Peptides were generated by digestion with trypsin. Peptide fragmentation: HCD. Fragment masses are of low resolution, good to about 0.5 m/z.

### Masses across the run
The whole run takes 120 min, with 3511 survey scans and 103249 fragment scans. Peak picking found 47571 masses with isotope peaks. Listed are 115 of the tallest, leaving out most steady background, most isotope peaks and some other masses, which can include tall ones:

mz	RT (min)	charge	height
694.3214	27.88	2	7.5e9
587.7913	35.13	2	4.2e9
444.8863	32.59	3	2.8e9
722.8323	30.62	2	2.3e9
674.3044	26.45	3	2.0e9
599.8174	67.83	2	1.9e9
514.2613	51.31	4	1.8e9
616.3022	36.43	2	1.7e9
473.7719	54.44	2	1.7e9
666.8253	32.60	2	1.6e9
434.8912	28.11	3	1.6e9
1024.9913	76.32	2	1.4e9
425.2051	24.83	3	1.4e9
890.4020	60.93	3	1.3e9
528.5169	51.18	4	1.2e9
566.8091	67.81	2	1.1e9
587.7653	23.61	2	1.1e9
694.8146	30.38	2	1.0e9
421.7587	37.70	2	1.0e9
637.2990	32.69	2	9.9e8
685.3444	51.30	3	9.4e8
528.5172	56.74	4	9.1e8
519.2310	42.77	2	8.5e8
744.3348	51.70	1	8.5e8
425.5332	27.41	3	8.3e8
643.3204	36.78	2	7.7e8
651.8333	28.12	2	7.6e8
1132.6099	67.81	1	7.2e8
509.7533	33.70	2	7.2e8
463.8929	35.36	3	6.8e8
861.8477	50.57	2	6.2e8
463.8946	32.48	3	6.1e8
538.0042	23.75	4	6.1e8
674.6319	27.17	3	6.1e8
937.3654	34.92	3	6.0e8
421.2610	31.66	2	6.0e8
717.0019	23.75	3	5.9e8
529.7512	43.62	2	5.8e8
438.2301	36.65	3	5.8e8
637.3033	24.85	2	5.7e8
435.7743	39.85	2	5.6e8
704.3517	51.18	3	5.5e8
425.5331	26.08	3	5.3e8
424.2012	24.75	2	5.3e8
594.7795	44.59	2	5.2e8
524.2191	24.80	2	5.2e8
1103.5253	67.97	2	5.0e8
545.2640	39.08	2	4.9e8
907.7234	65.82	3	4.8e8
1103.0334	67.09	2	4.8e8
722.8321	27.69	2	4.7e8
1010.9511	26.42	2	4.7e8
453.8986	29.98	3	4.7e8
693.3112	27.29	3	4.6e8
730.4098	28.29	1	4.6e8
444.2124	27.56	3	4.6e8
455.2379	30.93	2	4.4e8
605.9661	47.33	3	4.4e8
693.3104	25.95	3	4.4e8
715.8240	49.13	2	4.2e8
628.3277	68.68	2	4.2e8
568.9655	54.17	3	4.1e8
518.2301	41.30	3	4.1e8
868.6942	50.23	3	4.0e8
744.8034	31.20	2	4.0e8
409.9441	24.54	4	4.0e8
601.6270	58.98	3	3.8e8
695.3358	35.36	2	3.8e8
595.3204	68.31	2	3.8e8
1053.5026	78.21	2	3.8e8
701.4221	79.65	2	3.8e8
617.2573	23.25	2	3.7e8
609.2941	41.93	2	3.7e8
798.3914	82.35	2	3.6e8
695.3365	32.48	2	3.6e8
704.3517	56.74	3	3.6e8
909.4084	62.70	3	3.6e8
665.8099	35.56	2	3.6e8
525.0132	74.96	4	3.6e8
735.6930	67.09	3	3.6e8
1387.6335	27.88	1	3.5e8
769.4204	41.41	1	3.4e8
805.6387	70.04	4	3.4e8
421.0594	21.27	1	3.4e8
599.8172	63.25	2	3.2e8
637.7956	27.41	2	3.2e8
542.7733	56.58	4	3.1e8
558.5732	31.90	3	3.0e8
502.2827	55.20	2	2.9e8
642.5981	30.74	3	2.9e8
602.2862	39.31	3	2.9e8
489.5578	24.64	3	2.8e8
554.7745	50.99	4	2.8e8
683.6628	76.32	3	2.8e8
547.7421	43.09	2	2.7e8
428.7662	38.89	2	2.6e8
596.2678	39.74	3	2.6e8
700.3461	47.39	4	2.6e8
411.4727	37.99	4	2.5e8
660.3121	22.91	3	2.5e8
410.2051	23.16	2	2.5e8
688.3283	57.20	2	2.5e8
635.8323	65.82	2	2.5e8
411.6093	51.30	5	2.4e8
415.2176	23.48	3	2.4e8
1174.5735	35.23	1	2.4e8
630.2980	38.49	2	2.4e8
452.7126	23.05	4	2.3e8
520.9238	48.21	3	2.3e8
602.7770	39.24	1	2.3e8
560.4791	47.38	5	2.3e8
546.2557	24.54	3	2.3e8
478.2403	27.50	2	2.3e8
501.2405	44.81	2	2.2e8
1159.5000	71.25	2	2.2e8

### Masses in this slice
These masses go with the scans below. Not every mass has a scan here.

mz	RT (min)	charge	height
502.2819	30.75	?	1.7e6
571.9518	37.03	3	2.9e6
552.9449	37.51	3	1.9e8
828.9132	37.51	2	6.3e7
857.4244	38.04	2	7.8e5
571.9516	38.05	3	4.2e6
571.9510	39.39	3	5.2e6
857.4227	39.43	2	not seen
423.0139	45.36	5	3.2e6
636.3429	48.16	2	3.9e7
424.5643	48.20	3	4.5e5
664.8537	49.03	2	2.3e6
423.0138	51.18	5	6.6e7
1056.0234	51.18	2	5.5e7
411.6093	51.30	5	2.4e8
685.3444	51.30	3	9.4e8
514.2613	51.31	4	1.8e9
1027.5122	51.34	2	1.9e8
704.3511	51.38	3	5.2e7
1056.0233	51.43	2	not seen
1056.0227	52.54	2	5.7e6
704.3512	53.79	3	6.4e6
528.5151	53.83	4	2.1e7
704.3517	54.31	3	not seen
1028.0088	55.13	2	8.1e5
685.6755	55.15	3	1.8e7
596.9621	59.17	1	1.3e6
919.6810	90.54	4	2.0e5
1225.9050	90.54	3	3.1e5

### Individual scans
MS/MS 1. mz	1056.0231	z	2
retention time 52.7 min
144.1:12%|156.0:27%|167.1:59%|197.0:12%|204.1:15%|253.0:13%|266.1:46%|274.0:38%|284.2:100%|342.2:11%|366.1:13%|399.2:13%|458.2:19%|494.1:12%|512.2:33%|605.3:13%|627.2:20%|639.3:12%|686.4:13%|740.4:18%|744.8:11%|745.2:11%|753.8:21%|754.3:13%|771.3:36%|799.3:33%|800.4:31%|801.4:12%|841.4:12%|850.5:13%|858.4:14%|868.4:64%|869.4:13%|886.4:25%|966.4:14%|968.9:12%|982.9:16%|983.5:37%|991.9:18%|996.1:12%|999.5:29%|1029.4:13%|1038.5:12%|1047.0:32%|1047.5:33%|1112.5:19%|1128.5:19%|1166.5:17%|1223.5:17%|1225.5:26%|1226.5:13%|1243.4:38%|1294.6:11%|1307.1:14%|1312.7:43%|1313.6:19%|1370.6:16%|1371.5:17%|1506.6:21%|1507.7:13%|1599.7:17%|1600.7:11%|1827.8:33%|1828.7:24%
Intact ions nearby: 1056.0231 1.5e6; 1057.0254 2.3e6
Peptide: LSQEFH[Carbamidomethyl]SLEDKLDLDHK (confidence 90%)
Ions assigned: 266.1 y2-H2O, 284.2 y2, 399.2 y3, 458.2 b4, 494.1 y4-H2O, 512.2 y4, 605.3 b5, 627.2 y5, 686.4 b11^2+, 740.4 y6, 753.8 y12^2+, 771.3 a6, 799.3 b6, 850.5 y7-H2O, 858.4 a7, 868.4 y7, 886.4 b7, 966.4 y8-NH3, 982.9 b16^2+, 983.5 y8, 999.5 b8, 1047.0 parent-H2O^2+, 1112.5 y9, 1128.5 b9, 1225.5 y10 or b10-H2O, 1243.4 b10, 1294.6 y11-H2O, 1312.7 y11, 1313.6 y11 13C, 1371.5 b11, 1506.6 y12, 1507.7 y12 13C, 1599.7 b13, 1600.7 b13 13C, 1827.8 b15, 1828.7 b15 13C

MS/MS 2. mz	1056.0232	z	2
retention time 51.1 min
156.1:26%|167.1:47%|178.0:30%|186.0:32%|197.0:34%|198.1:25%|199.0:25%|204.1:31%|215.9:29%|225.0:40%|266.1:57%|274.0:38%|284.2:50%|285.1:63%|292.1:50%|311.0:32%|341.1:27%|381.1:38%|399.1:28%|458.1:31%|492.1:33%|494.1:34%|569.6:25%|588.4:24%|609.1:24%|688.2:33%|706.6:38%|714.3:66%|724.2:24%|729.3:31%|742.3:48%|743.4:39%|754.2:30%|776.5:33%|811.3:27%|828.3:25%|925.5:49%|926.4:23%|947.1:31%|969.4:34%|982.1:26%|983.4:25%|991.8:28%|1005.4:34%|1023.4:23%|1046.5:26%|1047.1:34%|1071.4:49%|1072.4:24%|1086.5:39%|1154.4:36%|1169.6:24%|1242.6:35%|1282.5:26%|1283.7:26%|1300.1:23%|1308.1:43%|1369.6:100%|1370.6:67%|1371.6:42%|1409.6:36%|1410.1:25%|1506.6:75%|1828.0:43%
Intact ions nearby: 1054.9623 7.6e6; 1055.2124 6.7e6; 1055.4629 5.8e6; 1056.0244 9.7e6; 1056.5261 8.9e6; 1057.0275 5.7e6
Peptide: LSQEFHSLEDKLD[Carbamidomethyl]LDHK (confidence 30%) / LSQEFHSLEDK[Carbamidomethyl]LDLDHK (confidence 25%) / LSQEFHSLEDKLDLD[Carbamidomethyl]HK (confidence 10%)
Ions assigned for the leading candidate: 266.1 y2-H2O, 284.2 y2, 311.0 b3-H2O, 399.1 y3, 458.1 b4, 714.3 a6 or b12^2+, 724.2 b6-H2O, 742.3 b6, 811.3 b7-H2O, 925.5 y7, 926.4 y7 13C, 1023.4 y8-NH3, 1047.1 parent-H2O^2+, 1071.4 b9, 1072.4 b9 13C, 1169.6 y9, 1282.5 y10, 1283.7 y10 13C, 1369.6 y11, 1370.6 y11 13C, 1409.6 b12-H2O, 1506.6 y12

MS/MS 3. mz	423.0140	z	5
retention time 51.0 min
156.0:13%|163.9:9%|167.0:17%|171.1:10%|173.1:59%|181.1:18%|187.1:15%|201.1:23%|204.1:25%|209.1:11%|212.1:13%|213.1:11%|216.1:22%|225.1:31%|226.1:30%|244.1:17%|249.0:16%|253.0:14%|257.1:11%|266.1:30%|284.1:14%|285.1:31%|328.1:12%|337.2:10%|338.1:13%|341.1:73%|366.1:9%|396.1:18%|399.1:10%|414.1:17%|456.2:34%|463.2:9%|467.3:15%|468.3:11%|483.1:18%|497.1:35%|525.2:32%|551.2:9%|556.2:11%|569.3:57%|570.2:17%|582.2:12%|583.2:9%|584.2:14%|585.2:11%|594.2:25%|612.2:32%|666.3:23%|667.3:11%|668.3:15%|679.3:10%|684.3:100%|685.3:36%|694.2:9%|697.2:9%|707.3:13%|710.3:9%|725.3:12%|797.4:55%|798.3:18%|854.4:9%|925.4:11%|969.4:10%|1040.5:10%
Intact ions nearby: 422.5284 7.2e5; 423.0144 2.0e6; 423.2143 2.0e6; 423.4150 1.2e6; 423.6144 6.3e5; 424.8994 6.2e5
Peptide: LSQEFHSLEDKLDLDH[Carbamidomethyl]K (confidence 60%) / LSQEFHSLEDKLDLD[Carbamidomethyl]HK (confidence 10%)
Ions assigned for the leading candidate: 171.1 y2^2+, 173.1 a2, 201.1 b2, 285.1 y4^2+, 341.1 y2, 399.1 y6^2+, 456.2 y3, 551.2 y4-H2O, 569.3 y4, 570.2 y4 13C, 594.2 b10^2+, 666.3 y5-H2O, 684.3 y5, 725.3 b6-NH3, 797.4 y6, 798.3 y6 13C, 925.4 y7, 1040.5 y8

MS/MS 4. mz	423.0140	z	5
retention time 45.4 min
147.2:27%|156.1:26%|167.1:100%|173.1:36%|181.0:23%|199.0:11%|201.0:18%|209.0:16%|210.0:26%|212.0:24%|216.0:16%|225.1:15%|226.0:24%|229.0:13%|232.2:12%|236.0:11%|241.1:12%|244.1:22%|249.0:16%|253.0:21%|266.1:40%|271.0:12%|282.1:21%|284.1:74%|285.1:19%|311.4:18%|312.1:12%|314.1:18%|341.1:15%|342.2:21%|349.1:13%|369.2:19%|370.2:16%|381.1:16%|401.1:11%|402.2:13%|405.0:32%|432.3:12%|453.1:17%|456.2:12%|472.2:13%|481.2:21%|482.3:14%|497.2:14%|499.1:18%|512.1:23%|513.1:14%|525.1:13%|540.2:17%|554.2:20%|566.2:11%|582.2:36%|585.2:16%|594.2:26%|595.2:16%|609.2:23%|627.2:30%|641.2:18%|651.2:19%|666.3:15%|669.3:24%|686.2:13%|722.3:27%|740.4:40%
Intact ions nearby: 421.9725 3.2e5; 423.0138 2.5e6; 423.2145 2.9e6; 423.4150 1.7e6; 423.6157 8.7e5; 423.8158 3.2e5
Peptide: LSQEFHSLED[Carbamidomethyl]KLDLDHK (confidence 15%) / LSQEFHSLE[Carbamidomethyl]DKLDLDHK (confidence 15%) / LSQEFHSLEDK[Carbamidomethyl]LDLDHK (confidence 15%) / LSQEFH[Carbamidomethyl]SLEDKLDLDHK (confidence 15%)
Ions assigned for the leading candidate: 147.2 y1, 173.1 a2, 201.0 b2, 266.1 y2-H2O, 284.1 y2, 512.1 y4, 585.2 y9^2+, 627.2 y5, 686.2 b11^2+, 740.4 y6

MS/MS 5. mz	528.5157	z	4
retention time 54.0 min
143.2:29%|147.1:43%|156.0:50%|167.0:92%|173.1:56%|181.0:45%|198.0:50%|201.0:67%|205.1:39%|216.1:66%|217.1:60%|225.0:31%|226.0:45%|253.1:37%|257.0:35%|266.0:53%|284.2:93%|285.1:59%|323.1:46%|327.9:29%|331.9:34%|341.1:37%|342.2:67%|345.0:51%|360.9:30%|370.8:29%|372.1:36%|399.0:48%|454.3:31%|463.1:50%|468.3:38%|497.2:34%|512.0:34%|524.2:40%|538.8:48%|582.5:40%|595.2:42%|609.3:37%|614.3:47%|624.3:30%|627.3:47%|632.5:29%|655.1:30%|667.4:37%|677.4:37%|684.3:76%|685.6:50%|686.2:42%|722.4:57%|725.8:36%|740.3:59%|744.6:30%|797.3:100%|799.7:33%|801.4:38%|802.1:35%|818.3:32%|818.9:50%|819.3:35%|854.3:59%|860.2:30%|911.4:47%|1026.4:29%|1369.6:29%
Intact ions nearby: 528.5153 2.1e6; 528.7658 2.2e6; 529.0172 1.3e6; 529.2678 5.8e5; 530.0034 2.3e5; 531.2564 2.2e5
Peptide: LSQEFHSLEDK[Carbamidomethyl]LDLDHK (confidence 35%) / LSQEFHSLED[Carbamidomethyl]KLDLDHK (confidence 10%) / LSQEFHSLE[Carbamidomethyl]DKLDLDHK (confidence 10%) / LSQEFH[Carbamidomethyl]SLEDKLDLDHK (confidence 5%)
Ions assigned for the leading candidate: 147.1 y1, 173.1 a2, 201.0 b2, 266.0 y2-H2O, 284.2 y2, 370.8 y6^2+, 399.0 y3, 524.2 parent-H2O^4+, 595.2 y14^3+, 627.3 y5, 685.6 y11^2+, 686.2 b11^2+, 740.3 y6, 744.6 y12-H2O^2+, 1369.6 y11

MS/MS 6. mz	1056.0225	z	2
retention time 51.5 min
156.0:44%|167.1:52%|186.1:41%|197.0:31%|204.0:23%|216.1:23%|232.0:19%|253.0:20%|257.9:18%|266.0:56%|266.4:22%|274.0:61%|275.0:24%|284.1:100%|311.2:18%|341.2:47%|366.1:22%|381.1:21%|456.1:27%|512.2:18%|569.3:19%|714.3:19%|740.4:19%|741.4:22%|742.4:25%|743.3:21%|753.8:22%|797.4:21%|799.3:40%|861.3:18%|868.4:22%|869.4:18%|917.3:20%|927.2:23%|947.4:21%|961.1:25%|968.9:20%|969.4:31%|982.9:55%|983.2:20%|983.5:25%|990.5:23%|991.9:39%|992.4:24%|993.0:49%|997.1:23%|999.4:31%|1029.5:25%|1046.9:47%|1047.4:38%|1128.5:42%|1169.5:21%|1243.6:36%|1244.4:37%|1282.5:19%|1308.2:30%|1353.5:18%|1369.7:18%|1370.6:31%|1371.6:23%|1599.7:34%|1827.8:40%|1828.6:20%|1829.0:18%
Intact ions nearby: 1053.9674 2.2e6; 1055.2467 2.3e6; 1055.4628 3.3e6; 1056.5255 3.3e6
The same precursor as scan 1. A modification may sit on another residue here, which would move the fragments between the two sites. Recurring here: that scan's b15, b16^2+, y2, y4, y6, y7, y8 and y12^2+.
Peptide: LSQEFHSLE[Carbamidomethyl]DKLDLDHK (confidence 70%)
Ions assigned: 266.0 y2-H2O, 284.1 y2, 311.2 b3-H2O, 381.1 y3-H2O, 512.2 y4, 714.3 a6, 740.4 y6, 742.4 b6, 753.8 y12^2+, 868.4 y7, 982.9 b16^2+, 983.5 y8, 990.5 y16-H2O^2+, 999.4 y16^2+, 1046.9 parent-H2O^2+, 1128.5 b9, 1169.5 y9, 1243.6 b10, 1282.5 y10, 1369.7 y11, 1599.7 b13, 1827.8 b15, 1828.6 b15 13C

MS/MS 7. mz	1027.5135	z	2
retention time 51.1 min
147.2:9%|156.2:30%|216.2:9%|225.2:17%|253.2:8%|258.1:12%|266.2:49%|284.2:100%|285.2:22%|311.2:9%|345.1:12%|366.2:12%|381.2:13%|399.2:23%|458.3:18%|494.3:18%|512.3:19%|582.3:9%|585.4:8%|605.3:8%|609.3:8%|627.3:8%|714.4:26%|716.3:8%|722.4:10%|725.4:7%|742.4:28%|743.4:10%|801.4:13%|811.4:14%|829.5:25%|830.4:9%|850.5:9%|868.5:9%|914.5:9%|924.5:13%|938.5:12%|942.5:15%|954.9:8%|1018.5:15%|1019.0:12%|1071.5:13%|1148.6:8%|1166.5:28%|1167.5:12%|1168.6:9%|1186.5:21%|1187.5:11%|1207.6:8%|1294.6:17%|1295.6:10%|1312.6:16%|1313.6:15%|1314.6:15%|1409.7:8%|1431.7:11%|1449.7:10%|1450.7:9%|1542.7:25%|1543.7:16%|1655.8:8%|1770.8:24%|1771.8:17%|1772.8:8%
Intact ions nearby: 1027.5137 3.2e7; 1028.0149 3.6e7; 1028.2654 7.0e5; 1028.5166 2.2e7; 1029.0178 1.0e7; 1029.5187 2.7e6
Compared with scan 1, the neutral mass is about 57.02 Da lighter. Recurring here: scan 1's b4, b5, y2, y3, y4, y5, y7 and y11. Moved by the same mass: scan 1's b6 to 742.4, b7 to 829.5, b8 to 942.5, b9 to 1071.5, b10 to 1186.5.
Peptide: LSQEFHSLEDKLDLDHK (confidence 99%)
Ions assigned: 147.2 y1, 266.2 y2-H2O, 284.2 y2, 311.2 b3-H2O, 381.2 y3-H2O, 399.2 y3, 458.3 b4, 494.3 y4-H2O, 512.3 y4, 605.3 b5, 609.3 y5-H2O, 627.3 y5, 714.4 a6, 716.3 y12-H2O^2+, 722.4 y6-H2O, 725.4 b6-NH3, 742.4 b6, 743.4 b6 13C, 801.4 a7, 811.4 b7-H2O, 829.5 b7, 830.4 b7 13C, 850.5 y7-H2O, 868.5 y7, 914.5 a8, 924.5 b8-H2O, 942.5 b8, 954.9 b16^2+, 1018.5 parent-H2O^2+, 1071.5 b9, 1186.5 b10, 1187.5 b10 13C, 1207.6 y10-H2O, 1294.6 y11-H2O, 1312.6 y11, 1313.6 y11 13C, 1314.6 b11, 1409.7 b12-H2O, 1431.7 y12-H2O, 1449.7 y12, 1450.7 y12 13C, 1542.7 b13, 1543.7 b13 13C, 1655.8 b14, 1770.8 b15, 1771.8 b15 13C

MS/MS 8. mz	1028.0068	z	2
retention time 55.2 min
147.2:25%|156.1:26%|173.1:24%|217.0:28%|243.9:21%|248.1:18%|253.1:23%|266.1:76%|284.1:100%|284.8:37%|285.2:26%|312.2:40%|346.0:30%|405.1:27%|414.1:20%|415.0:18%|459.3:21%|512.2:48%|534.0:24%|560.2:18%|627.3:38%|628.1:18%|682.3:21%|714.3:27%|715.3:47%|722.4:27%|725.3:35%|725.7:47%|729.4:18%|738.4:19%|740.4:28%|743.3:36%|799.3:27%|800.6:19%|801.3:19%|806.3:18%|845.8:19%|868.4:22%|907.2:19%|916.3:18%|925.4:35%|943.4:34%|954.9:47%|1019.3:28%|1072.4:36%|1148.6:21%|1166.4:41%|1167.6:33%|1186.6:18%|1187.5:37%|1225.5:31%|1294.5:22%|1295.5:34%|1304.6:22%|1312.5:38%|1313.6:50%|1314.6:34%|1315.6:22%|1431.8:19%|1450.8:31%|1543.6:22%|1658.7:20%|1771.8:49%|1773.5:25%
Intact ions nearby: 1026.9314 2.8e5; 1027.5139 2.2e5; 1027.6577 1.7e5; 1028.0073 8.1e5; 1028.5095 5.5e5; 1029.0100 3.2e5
Relative to scan 7, the neutral mass is about 0.99 Da heavier. Shared peaks include scan 7's b16^2+, y1, y2, y4, y5, y7 and y11.
Peptide: LSQ[Deamidated]EFHSLEDKLDLDHK (confidence 90%)
Ions assigned: 147.2 y1, 173.1 a2, 266.1 y2-H2O, 284.1 y2, 459.3 b4, 512.2 y4, 627.3 y5, 628.1 y5 13C, 715.3 a6 or b12^2+, 722.4 y6-H2O, 725.7 y12^2+, 740.4 y6, 743.3 b6, 799.3 y13^2+, 868.4 y7, 925.4 b8-H2O, 943.4 b8, 954.9 b16^2+, 1072.4 b9, 1187.5 b10, 1225.5 y10, 1294.5 y11-H2O, 1312.5 y11, 1431.8 y12-H2O, 1543.6 b13, 1771.8 b15

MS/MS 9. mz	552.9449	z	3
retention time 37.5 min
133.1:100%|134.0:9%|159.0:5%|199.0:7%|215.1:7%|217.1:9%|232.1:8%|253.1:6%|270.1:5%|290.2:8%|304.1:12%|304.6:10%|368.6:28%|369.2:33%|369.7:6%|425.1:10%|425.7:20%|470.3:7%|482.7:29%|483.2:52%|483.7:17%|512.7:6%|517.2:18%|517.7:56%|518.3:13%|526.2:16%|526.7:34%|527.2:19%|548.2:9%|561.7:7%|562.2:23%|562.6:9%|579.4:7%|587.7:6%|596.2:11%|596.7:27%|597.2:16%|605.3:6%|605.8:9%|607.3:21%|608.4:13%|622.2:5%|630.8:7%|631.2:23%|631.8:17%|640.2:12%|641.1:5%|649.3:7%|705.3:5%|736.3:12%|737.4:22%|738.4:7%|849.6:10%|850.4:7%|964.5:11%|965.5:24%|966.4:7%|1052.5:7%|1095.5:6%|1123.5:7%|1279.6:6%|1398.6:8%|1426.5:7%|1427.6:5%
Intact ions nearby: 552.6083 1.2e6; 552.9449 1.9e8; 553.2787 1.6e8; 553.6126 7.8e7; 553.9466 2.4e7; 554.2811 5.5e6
Peptide: IRISHELDSASSEVN (confidence 99%)
Ions assigned: 133.1 y1, 215.1 y2-NH3, 232.1 y2, 253.1 b2-NH3, 270.1 b2, 304.1 b5^2+, 368.6 b6^2+, 425.7 b7^2+, 470.3 b4, 483.2 b8^2+, 517.2 y5-H2O or b9-H2O^2+, 526.7 b9^2+, 562.2 b10^2+, 579.4 a5, 596.2 b11-H2O^2+, 605.8 b11^2+, 607.3 b5, 640.2 b12-NH3^2+ or b12-H2O^2+, 736.3 b6, 849.6 b7, 850.4 b7 13C, 964.5 b8, 1279.6 b12-NH3

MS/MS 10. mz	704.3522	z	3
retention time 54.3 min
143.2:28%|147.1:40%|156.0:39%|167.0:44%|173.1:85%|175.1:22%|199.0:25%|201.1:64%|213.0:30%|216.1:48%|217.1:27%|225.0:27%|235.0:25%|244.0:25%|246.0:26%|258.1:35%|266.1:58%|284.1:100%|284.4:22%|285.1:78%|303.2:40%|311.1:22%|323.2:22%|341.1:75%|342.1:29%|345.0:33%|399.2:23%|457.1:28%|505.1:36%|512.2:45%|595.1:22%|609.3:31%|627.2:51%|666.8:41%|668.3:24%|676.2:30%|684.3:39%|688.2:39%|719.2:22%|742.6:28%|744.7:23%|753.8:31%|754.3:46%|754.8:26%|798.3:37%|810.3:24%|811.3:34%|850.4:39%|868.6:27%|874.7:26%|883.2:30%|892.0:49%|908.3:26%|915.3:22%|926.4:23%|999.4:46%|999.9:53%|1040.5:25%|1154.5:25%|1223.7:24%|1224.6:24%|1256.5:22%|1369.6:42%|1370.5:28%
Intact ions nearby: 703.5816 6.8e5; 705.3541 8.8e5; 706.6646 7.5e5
The same neutral mass as scan 1, at another charge, but 2 min later. A modification may sit on another residue here, which would move the fragments between the two sites. The peaks in common include that scan's y2, y3, y4, y5, y7 and y12^2+.
Peptide: LSQEFHSLED[Carbamidomethyl]KLDLDHK (confidence 55%) / LSQEFHSLEDK[Carbamidomethyl]LDLDHK (confidence 5%) / LSQEFHSLE[Carbamidomethyl]DKLDLDHK (confidence 5%)
Ions assigned for the leading candidate: 147.1 y1, 173.1 a2, 201.1 b2, 266.1 y2-H2O, 284.1 y2, 311.1 b3-H2O, 399.2 y3, 512.2 y4, 595.1 y14^3+, 627.2 y5, 666.8 y16^3+, 754.3 y12^2+, 811.3 b7-H2O, 868.6 y7, 892.0 y14^2+, 999.9 y16^2+, 1040.5 y8, 1369.6 y11, 1370.5 y11 13C

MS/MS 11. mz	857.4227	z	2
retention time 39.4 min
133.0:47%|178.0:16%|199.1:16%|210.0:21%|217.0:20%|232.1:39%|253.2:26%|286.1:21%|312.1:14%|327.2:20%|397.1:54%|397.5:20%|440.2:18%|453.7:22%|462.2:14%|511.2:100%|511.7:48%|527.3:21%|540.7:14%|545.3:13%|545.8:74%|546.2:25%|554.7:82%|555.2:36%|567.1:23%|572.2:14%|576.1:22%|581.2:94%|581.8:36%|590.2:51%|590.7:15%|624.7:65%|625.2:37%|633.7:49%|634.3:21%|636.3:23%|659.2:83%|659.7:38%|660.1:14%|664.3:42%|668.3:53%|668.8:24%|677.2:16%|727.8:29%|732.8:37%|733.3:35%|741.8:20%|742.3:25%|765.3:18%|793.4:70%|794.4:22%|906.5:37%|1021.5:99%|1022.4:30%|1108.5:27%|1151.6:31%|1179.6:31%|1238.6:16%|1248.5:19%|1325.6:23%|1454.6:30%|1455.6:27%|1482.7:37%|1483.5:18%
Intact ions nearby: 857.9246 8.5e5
Compared with scan 9, the neutral mass is about 57.02 Da heavier. Recurring here: scan 9's y1 and y2. Shifted by that mass: scan 9's b2 to 327.2, b4 to 527.3, b5 to 664.3, b6 to 793.4, b7 to 906.5.
Peptide: [Carbamidomethyl]-IRISHELDSASSEVN (confidence 70%)
Ions assigned: 133.0 y1, 232.1 y2, 327.2 b2, 440.2 b3, 511.2 b8^2+, 527.3 b4, 590.2 b10^2+, 636.3 a5, 664.3 b5, 765.3 a6, 793.4 b6, 794.4 b6 13C, 906.5 b7, 1021.5 b8, 1022.4 b8 13C, 1108.5 b9, 1179.6 b10, 1238.6 a11, 1248.5 b11-H2O, 1482.7 b13, 1483.5 b13 13C

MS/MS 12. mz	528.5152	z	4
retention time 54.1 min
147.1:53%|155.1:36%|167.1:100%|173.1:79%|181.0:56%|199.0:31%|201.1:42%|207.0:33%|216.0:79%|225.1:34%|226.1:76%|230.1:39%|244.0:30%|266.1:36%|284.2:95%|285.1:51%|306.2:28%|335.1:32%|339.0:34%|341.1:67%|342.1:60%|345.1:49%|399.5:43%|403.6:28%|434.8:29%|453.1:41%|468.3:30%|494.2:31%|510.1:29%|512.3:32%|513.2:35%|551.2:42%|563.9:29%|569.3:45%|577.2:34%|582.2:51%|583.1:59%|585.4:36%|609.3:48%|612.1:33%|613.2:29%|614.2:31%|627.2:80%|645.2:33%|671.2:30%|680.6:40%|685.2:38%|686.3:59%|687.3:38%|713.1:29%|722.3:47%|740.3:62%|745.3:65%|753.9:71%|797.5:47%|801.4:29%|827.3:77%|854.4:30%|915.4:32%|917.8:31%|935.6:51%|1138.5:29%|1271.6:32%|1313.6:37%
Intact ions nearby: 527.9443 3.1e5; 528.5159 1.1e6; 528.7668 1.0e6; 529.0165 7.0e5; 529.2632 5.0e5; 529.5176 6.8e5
Peptide: LSQEFHSLED[Carbamidomethyl]KLDLDHK (confidence 30%) / LSQEFHSLE[Carbamidomethyl]DKLDLDHK (confidence 30%) / LSQEFH[Carbamidomethyl]SLEDKLDLDHK (confidence 10%)
Ions assigned for the leading candidate: 147.1 y1, 173.1 a2, 201.1 b2, 266.1 y2-H2O, 284.2 y2, 434.8 y7^2+, 512.3 y4, 585.4 y9^2+, 627.2 y5, 685.2 y11^2+, 686.3 b11^2+, 740.3 y6, 753.9 y12^2+, 801.4 a7, 827.3 y13^2+

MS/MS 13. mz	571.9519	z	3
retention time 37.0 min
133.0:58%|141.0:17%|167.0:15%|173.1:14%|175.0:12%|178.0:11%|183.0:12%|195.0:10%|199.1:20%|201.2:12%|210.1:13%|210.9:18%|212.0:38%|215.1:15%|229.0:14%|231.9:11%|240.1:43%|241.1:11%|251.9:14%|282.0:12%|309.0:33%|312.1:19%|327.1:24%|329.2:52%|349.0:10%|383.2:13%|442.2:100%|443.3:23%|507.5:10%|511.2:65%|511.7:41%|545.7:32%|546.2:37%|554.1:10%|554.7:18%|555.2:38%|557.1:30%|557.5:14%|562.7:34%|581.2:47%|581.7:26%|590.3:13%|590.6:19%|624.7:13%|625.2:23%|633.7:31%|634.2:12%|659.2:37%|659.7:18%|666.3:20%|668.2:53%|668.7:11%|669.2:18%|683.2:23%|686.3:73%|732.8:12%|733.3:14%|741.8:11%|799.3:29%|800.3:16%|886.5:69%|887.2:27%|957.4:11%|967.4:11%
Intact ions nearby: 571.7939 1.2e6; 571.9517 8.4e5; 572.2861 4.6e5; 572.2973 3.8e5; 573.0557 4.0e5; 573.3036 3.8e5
Peptide: IRISH[Carbamidomethyl]ELDSASSEVN (confidence 30%) / [Carbamidomethyl]-IRISHELDSASSEVN (confidence 20%) / IRISHE[Carbamidomethyl]LDSASSEVN (confidence 10%) / IRISHELD[Carbamidomethyl]SASSEVN (confidence 10%)
Ions assigned for the leading candidate: 133.0 y1, 215.1 y2-NH3, 231.9 y2, 383.2 b3, 511.2 b8^2+, 555.2 b9^2+, 590.6 b10^2+, 633.7 b11^2+, 666.3 y12^2+, 741.8 b13^2+

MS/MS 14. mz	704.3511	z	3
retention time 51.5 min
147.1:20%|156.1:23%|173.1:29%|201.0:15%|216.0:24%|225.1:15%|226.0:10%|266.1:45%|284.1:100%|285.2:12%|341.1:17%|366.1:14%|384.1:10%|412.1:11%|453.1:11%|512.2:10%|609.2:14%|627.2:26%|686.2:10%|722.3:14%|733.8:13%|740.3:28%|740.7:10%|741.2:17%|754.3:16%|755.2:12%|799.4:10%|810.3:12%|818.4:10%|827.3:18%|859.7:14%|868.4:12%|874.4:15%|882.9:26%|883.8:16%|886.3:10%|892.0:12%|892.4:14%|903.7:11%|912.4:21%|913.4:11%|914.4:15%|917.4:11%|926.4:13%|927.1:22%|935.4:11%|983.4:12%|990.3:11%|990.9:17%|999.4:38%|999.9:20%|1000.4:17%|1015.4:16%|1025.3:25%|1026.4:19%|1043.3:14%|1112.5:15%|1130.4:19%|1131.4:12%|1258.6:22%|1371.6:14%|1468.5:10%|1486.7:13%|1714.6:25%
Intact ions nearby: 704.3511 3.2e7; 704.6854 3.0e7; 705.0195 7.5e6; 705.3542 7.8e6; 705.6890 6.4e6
Peptide: not identified

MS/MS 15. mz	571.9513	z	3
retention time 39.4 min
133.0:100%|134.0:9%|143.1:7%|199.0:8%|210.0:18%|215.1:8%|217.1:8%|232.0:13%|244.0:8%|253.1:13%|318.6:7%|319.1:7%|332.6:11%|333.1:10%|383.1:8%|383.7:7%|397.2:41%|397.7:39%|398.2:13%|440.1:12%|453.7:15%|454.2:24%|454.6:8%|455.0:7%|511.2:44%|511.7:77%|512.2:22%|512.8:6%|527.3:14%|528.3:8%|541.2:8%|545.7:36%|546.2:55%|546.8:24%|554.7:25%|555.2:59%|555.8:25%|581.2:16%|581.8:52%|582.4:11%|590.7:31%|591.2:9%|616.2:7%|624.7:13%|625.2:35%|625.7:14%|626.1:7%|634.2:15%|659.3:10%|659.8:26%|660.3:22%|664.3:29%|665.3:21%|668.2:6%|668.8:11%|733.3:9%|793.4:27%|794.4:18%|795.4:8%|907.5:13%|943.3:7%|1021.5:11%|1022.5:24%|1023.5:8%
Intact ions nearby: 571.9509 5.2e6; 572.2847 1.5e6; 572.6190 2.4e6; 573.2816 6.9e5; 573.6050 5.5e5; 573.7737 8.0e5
Peptide: [Carbamidomethyl]-IRISHELDSASSEVN (confidence 50%) / IRISH[Carbamidomethyl]ELDSASSEVN (confidence 15%)
Ions assigned for the leading candidate: 133.0 y1, 143.1 a1, 215.1 y2-NH3, 232.0 y2, 332.6 b5^2+, 397.2 b6^2+, 440.1 b3, 454.2 b7^2+, 511.7 b8^2+, 527.3 b4, 545.7 b9-H2O^2+, 555.2 b9^2+, 581.2 b10-H2O^2+, 590.7 b10^2+, 634.2 b11^2+, 664.3 b5, 668.2 b12-H2O^2+, 793.4 b6, 794.4 b6 13C, 1021.5 b8

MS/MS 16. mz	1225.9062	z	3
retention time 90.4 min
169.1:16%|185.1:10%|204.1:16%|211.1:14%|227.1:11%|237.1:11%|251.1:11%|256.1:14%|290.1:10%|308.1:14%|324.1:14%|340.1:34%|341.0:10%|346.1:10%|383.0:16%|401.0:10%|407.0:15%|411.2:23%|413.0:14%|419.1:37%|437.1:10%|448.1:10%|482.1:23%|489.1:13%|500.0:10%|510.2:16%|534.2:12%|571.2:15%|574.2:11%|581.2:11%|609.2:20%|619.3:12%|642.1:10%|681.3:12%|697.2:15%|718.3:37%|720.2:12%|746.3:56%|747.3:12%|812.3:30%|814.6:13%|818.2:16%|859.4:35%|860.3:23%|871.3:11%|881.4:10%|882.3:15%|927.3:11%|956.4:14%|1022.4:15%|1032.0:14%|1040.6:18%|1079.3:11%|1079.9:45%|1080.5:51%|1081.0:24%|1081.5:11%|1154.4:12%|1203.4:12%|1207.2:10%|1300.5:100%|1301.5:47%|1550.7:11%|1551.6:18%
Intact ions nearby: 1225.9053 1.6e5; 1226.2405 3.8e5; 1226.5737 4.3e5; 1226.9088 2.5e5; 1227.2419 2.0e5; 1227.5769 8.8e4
Peptide: APLEC[Carbamidomethyl]FVYTTATYPPEWVHLPYLDDYDSQGK (confidence 99%)
Ions assigned: 169.1 b2, 204.1 y2, 411.2 b4, 419.1 y4, 534.2 y5, 571.2 b5, 697.2 y6, 718.3 b6, 812.3 y7, 927.3 y8, 1022.4 y9-H2O or y17-H2O^2+, 1032.0 y17^2+, 1080.5 y18^2+, 1203.4 y10, 1300.5 y11, 1301.5 y11 13C, 1550.7 y13

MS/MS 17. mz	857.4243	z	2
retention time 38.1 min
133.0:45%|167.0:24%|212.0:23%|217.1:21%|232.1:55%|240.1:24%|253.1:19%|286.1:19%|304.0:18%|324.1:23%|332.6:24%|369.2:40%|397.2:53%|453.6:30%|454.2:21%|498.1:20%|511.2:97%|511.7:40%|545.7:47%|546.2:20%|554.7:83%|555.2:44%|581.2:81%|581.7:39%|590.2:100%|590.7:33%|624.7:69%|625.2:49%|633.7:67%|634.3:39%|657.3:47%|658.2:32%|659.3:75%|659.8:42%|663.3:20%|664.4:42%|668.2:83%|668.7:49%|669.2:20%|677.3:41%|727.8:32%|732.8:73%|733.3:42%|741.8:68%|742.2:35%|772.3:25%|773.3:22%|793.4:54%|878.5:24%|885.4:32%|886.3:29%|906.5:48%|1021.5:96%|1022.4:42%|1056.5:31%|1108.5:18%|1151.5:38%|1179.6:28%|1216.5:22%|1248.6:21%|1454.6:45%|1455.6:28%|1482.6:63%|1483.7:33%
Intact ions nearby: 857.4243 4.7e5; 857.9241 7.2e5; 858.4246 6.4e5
Peptide: [Carbamidomethyl]-IRISHELDSASSEVN (confidence 40%) / IRISH[Carbamidomethyl]ELDSASSEVN (confidence 35%)
Ions assigned for the leading candidate: 133.0 y1, 232.1 y2, 453.6 b7^2+, 511.2 b8^2+, 554.7 b9^2+, 590.2 b10^2+, 633.7 b11^2+, 664.4 b5, 677.3 b12^2+, 772.3 y14^2+, 793.4 b6, 878.5 a7, 906.5 b7, 1021.5 b8, 1022.4 b8 13C, 1108.5 b9, 1179.6 b10, 1248.6 b11-H2O, 1482.6 b13, 1483.7 b13 13C

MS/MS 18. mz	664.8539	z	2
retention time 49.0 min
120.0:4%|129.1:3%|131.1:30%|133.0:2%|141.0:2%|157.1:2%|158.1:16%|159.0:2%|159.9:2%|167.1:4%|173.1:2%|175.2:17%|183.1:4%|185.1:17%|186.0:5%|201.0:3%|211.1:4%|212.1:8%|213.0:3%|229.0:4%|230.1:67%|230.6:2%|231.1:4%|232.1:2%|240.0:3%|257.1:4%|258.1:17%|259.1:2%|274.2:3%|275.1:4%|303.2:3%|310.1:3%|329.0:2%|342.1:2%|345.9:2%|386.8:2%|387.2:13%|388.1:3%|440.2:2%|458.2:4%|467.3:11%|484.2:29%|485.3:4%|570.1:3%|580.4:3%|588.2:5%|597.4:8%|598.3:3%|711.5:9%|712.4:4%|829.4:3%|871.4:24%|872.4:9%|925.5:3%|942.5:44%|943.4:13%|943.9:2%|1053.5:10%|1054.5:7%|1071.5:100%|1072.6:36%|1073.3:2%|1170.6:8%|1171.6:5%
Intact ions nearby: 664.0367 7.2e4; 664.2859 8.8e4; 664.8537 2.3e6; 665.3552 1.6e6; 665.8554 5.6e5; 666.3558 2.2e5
Peptide: [Carbamidomethyl]-TVEAC[Carbamidomethyl]NLPIVR (confidence 80%)
Ions assigned: 131.1 a1, 157.1 y1-H2O, 158.1 y1-NH3, 175.2 y1, 230.1 a2, 240.0 b2-H2O, 257.1 y2-NH3, 258.1 b2, 274.2 y2, 387.2 b3 or y3, 440.2 b4-H2O, 458.2 b4, 467.3 y4-NH3, 484.2 y4, 485.3 y4 13C, 580.4 y5-NH3, 597.4 y5, 598.3 y5 13C, 711.5 y6, 712.4 y6 13C, 871.4 y7, 872.4 y7 13C, 942.5 y8, 943.4 y8 13C, 1053.5 y9-H2O, 1071.5 y9, 1072.6 y9 13C, 1170.6 y10, 1171.6 y10 13C

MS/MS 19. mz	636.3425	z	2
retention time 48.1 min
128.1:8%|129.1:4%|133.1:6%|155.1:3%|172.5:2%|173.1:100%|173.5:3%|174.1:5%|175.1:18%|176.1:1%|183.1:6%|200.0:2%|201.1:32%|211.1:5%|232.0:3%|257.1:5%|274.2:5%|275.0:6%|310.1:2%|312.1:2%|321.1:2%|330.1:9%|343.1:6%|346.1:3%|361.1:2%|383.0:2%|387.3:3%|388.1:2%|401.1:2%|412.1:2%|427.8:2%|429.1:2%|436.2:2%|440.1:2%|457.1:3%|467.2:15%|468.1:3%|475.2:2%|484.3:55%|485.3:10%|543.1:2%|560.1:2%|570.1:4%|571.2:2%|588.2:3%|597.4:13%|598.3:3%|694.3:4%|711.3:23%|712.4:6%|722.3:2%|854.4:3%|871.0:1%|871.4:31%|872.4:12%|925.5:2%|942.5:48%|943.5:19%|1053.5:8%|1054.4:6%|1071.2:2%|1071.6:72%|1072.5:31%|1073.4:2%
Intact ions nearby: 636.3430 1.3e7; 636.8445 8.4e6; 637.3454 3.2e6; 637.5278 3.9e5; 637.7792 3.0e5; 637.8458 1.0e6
Peptide: TVEAC[Carbamidomethyl]NLPIVR (confidence 99%)
Ions assigned: 173.1 a2, 175.1 y1, 183.1 b2-H2O, 201.1 b2, 257.1 y2-NH3, 274.2 y2, 330.1 b3, 387.3 y3, 401.1 b4, 467.2 y4-NH3, 468.1 y4-NH3 13C, 484.3 y4, 485.3 y4 13C, 543.1 b5-H2O, 597.4 y5, 598.3 y5 13C, 694.3 y6-NH3, 711.3 y6, 712.4 y6 13C, 854.4 y7-NH3, 871.4 y7, 872.4 y7 13C, 942.5 y8, 943.5 y8 13C, 1053.5 y9-H2O, 1071.6 y9, 1072.5 y9 13C

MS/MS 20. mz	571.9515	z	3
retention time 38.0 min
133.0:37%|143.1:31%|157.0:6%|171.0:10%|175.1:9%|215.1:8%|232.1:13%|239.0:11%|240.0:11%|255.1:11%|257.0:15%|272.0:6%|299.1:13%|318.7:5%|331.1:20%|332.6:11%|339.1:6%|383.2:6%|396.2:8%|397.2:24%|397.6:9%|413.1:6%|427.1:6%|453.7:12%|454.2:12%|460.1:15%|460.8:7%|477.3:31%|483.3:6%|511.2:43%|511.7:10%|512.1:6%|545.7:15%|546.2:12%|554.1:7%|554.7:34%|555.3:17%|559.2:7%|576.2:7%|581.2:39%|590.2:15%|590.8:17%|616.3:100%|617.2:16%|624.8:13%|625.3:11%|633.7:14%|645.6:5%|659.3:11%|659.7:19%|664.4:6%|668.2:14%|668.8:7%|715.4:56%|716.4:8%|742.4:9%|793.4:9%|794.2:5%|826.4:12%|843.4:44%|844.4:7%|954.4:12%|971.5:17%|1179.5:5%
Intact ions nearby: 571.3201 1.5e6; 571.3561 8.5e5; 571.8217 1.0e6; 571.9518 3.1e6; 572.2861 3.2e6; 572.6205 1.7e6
Peptide: IRISH[Carbamidomethyl]ELDSASSEVN (confidence 35%) / [Carbamidomethyl]-IRISHELDSASSEVN (confidence 35%)
Ions assigned for the leading candidate: 133.0 y1, 215.1 y2-NH3, 232.1 y2, 332.6 b5^2+, 383.2 b3, 397.2 b6^2+, 453.7 b7^2+, 511.2 b8^2+, 554.7 b9^2+, 581.2 b10-H2O^2+, 590.2 b10^2+, 624.8 b11-H2O^2+, 633.7 b11^2+, 664.4 b5, 793.4 b6, 1179.5 b10

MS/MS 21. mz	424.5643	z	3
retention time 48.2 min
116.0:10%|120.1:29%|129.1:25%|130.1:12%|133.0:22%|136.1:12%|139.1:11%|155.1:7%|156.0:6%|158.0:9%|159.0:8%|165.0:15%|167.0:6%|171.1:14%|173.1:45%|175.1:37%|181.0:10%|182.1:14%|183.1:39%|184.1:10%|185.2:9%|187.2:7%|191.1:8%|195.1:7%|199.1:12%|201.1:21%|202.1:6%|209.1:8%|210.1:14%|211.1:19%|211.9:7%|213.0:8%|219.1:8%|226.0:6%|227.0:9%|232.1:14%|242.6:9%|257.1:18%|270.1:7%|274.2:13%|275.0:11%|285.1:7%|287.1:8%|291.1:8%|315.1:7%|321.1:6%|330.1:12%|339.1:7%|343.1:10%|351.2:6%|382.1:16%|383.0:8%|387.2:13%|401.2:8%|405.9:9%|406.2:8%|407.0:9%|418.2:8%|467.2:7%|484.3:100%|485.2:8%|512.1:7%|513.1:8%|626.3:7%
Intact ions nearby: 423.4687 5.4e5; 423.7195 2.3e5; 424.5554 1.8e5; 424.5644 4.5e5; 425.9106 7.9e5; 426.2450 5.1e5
The same neutral mass as scan 19, in a different charge state and at about the same time. Recurring here: that scan's b2, b3, b4, y1, y2, y3 and y4.
Peptide: TVEAC[Carbamidomethyl]NLPIVR (confidence 99%)
Ions assigned: 158.0 y1-NH3, 173.1 a2, 175.1 y1, 183.1 b2-H2O, 201.1 b2, 242.6 y4^2+, 257.1 y2-NH3, 274.2 y2, 330.1 b3, 387.2 y3, 401.2 b4, 467.2 y4-NH3, 484.3 y4, 485.2 y4 13C

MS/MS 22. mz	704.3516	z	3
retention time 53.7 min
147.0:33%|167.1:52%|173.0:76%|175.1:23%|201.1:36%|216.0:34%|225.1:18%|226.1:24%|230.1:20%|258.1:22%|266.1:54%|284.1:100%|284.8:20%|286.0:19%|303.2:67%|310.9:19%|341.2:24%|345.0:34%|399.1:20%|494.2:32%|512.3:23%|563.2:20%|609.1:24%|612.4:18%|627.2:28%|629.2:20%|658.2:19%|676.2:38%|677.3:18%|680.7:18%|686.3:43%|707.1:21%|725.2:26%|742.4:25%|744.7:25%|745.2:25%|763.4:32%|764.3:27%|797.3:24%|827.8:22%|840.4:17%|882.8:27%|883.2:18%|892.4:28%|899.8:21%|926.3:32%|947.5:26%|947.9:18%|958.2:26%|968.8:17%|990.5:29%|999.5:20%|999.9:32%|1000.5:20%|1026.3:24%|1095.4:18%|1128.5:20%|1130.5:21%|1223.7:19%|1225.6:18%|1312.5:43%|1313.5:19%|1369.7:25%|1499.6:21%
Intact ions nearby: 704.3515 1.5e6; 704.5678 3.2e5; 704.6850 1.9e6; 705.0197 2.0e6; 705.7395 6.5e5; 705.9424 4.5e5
Peptide: no confident match

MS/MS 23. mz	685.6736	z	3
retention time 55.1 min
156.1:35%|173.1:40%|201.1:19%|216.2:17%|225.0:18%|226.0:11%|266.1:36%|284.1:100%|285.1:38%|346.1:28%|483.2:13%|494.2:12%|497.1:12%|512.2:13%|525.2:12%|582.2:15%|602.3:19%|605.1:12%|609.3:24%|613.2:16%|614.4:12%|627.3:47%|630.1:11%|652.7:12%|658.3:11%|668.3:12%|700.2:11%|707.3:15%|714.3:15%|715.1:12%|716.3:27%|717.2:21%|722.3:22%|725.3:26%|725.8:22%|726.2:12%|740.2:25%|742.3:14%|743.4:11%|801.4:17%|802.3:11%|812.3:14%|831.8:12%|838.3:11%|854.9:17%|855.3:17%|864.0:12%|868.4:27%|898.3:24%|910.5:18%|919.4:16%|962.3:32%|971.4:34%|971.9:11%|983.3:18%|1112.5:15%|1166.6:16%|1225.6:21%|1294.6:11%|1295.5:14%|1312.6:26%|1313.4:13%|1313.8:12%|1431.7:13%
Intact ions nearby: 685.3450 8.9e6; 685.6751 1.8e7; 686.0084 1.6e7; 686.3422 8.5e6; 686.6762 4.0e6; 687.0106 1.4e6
Same neutral mass as scan 8, at another charge and at about the same time. Shared peaks include that scan's y2, y4, y5, y6, y7, y10, y11 and y12^2+.
Peptide: LSQ[Deamidated]EFHSLEDKLDLDHK (confidence 60%)
Ions assigned: 173.1 a2, 201.1 b2, 266.1 y2-H2O, 284.1 y2, 494.2 y4-H2O, 512.2 y4, 627.3 y5, 658.3 b11^2+, 716.3 y12-H2O^2+, 722.3 y6-H2O, 725.8 y12^2+, 740.2 y6, 812.3 b7-H2O, 868.4 y7, 962.3 y16-H2O^2+, 971.4 y16^2+, 983.3 y8, 1112.5 y9, 1225.6 y10, 1294.6 y11-H2O, 1312.6 y11, 1313.4 y11 13C, 1431.7 y12-H2O

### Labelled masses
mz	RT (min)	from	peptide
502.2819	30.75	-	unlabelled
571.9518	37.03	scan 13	IRISH[Carbamidomethyl]ELDSASSEVN (only a guess)
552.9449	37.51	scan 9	IRISHELDSASSEVN
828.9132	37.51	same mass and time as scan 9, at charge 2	IRISHELDSASSEVN
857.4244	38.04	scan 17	[Carbamidomethyl]-IRISHELDSASSEVN (only a guess)
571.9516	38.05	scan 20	IRISH[Carbamidomethyl]ELDSASSEVN (only a guess)
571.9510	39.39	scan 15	[Carbamidomethyl]-IRISHELDSASSEVN (only a guess)
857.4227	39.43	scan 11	[Carbamidomethyl]-IRISHELDSASSEVN (uncertain)
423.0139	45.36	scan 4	LSQEFHSLED[Carbamidomethyl]KLDLDHK (only a guess)
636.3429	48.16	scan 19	TVEAC[Carbamidomethyl]NLPIVR
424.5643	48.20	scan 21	TVEAC[Carbamidomethyl]NLPIVR
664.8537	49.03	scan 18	[Carbamidomethyl]-TVEAC[Carbamidomethyl]NLPIVR (uncertain)
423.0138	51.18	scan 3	LSQEFHSLEDKLDLDH[Carbamidomethyl]K (uncertain)
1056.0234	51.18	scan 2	LSQEFHSLEDKLD[Carbamidomethyl]LDHK (only a guess)
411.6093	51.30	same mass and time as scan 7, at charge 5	LSQEFHSLEDKLDLDHK
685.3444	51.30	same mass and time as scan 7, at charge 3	LSQEFHSLEDKLDLDHK
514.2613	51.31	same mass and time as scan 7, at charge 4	LSQEFHSLEDKLDLDHK
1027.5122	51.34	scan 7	LSQEFHSLEDKLDLDHK
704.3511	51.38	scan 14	unlabelled
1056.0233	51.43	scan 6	LSQEFHSLE[Carbamidomethyl]DKLDLDHK (uncertain)
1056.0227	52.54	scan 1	LSQEFH[Carbamidomethyl]SLEDKLDLDHK
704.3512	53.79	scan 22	unlabelled
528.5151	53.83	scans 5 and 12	LSQEFHSLEDK[Carbamidomethyl]LDLDHK (only a guess)
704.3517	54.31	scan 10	LSQEFHSLED[Carbamidomethyl]KLDLDHK (uncertain)
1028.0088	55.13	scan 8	LSQ[Deamidated]EFHSLEDKLDLDHK
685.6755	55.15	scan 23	LSQ[Deamidated]EFHSLEDKLDLDHK (uncertain)
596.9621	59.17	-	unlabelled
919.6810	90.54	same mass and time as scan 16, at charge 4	APLEC[Carbamidomethyl]FVYTTATYPPEWVHLPYLDDYDSQGK
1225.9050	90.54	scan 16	APLEC[Carbamidomethyl]FVYTTATYPPEWVHLPYLDDYDSQGK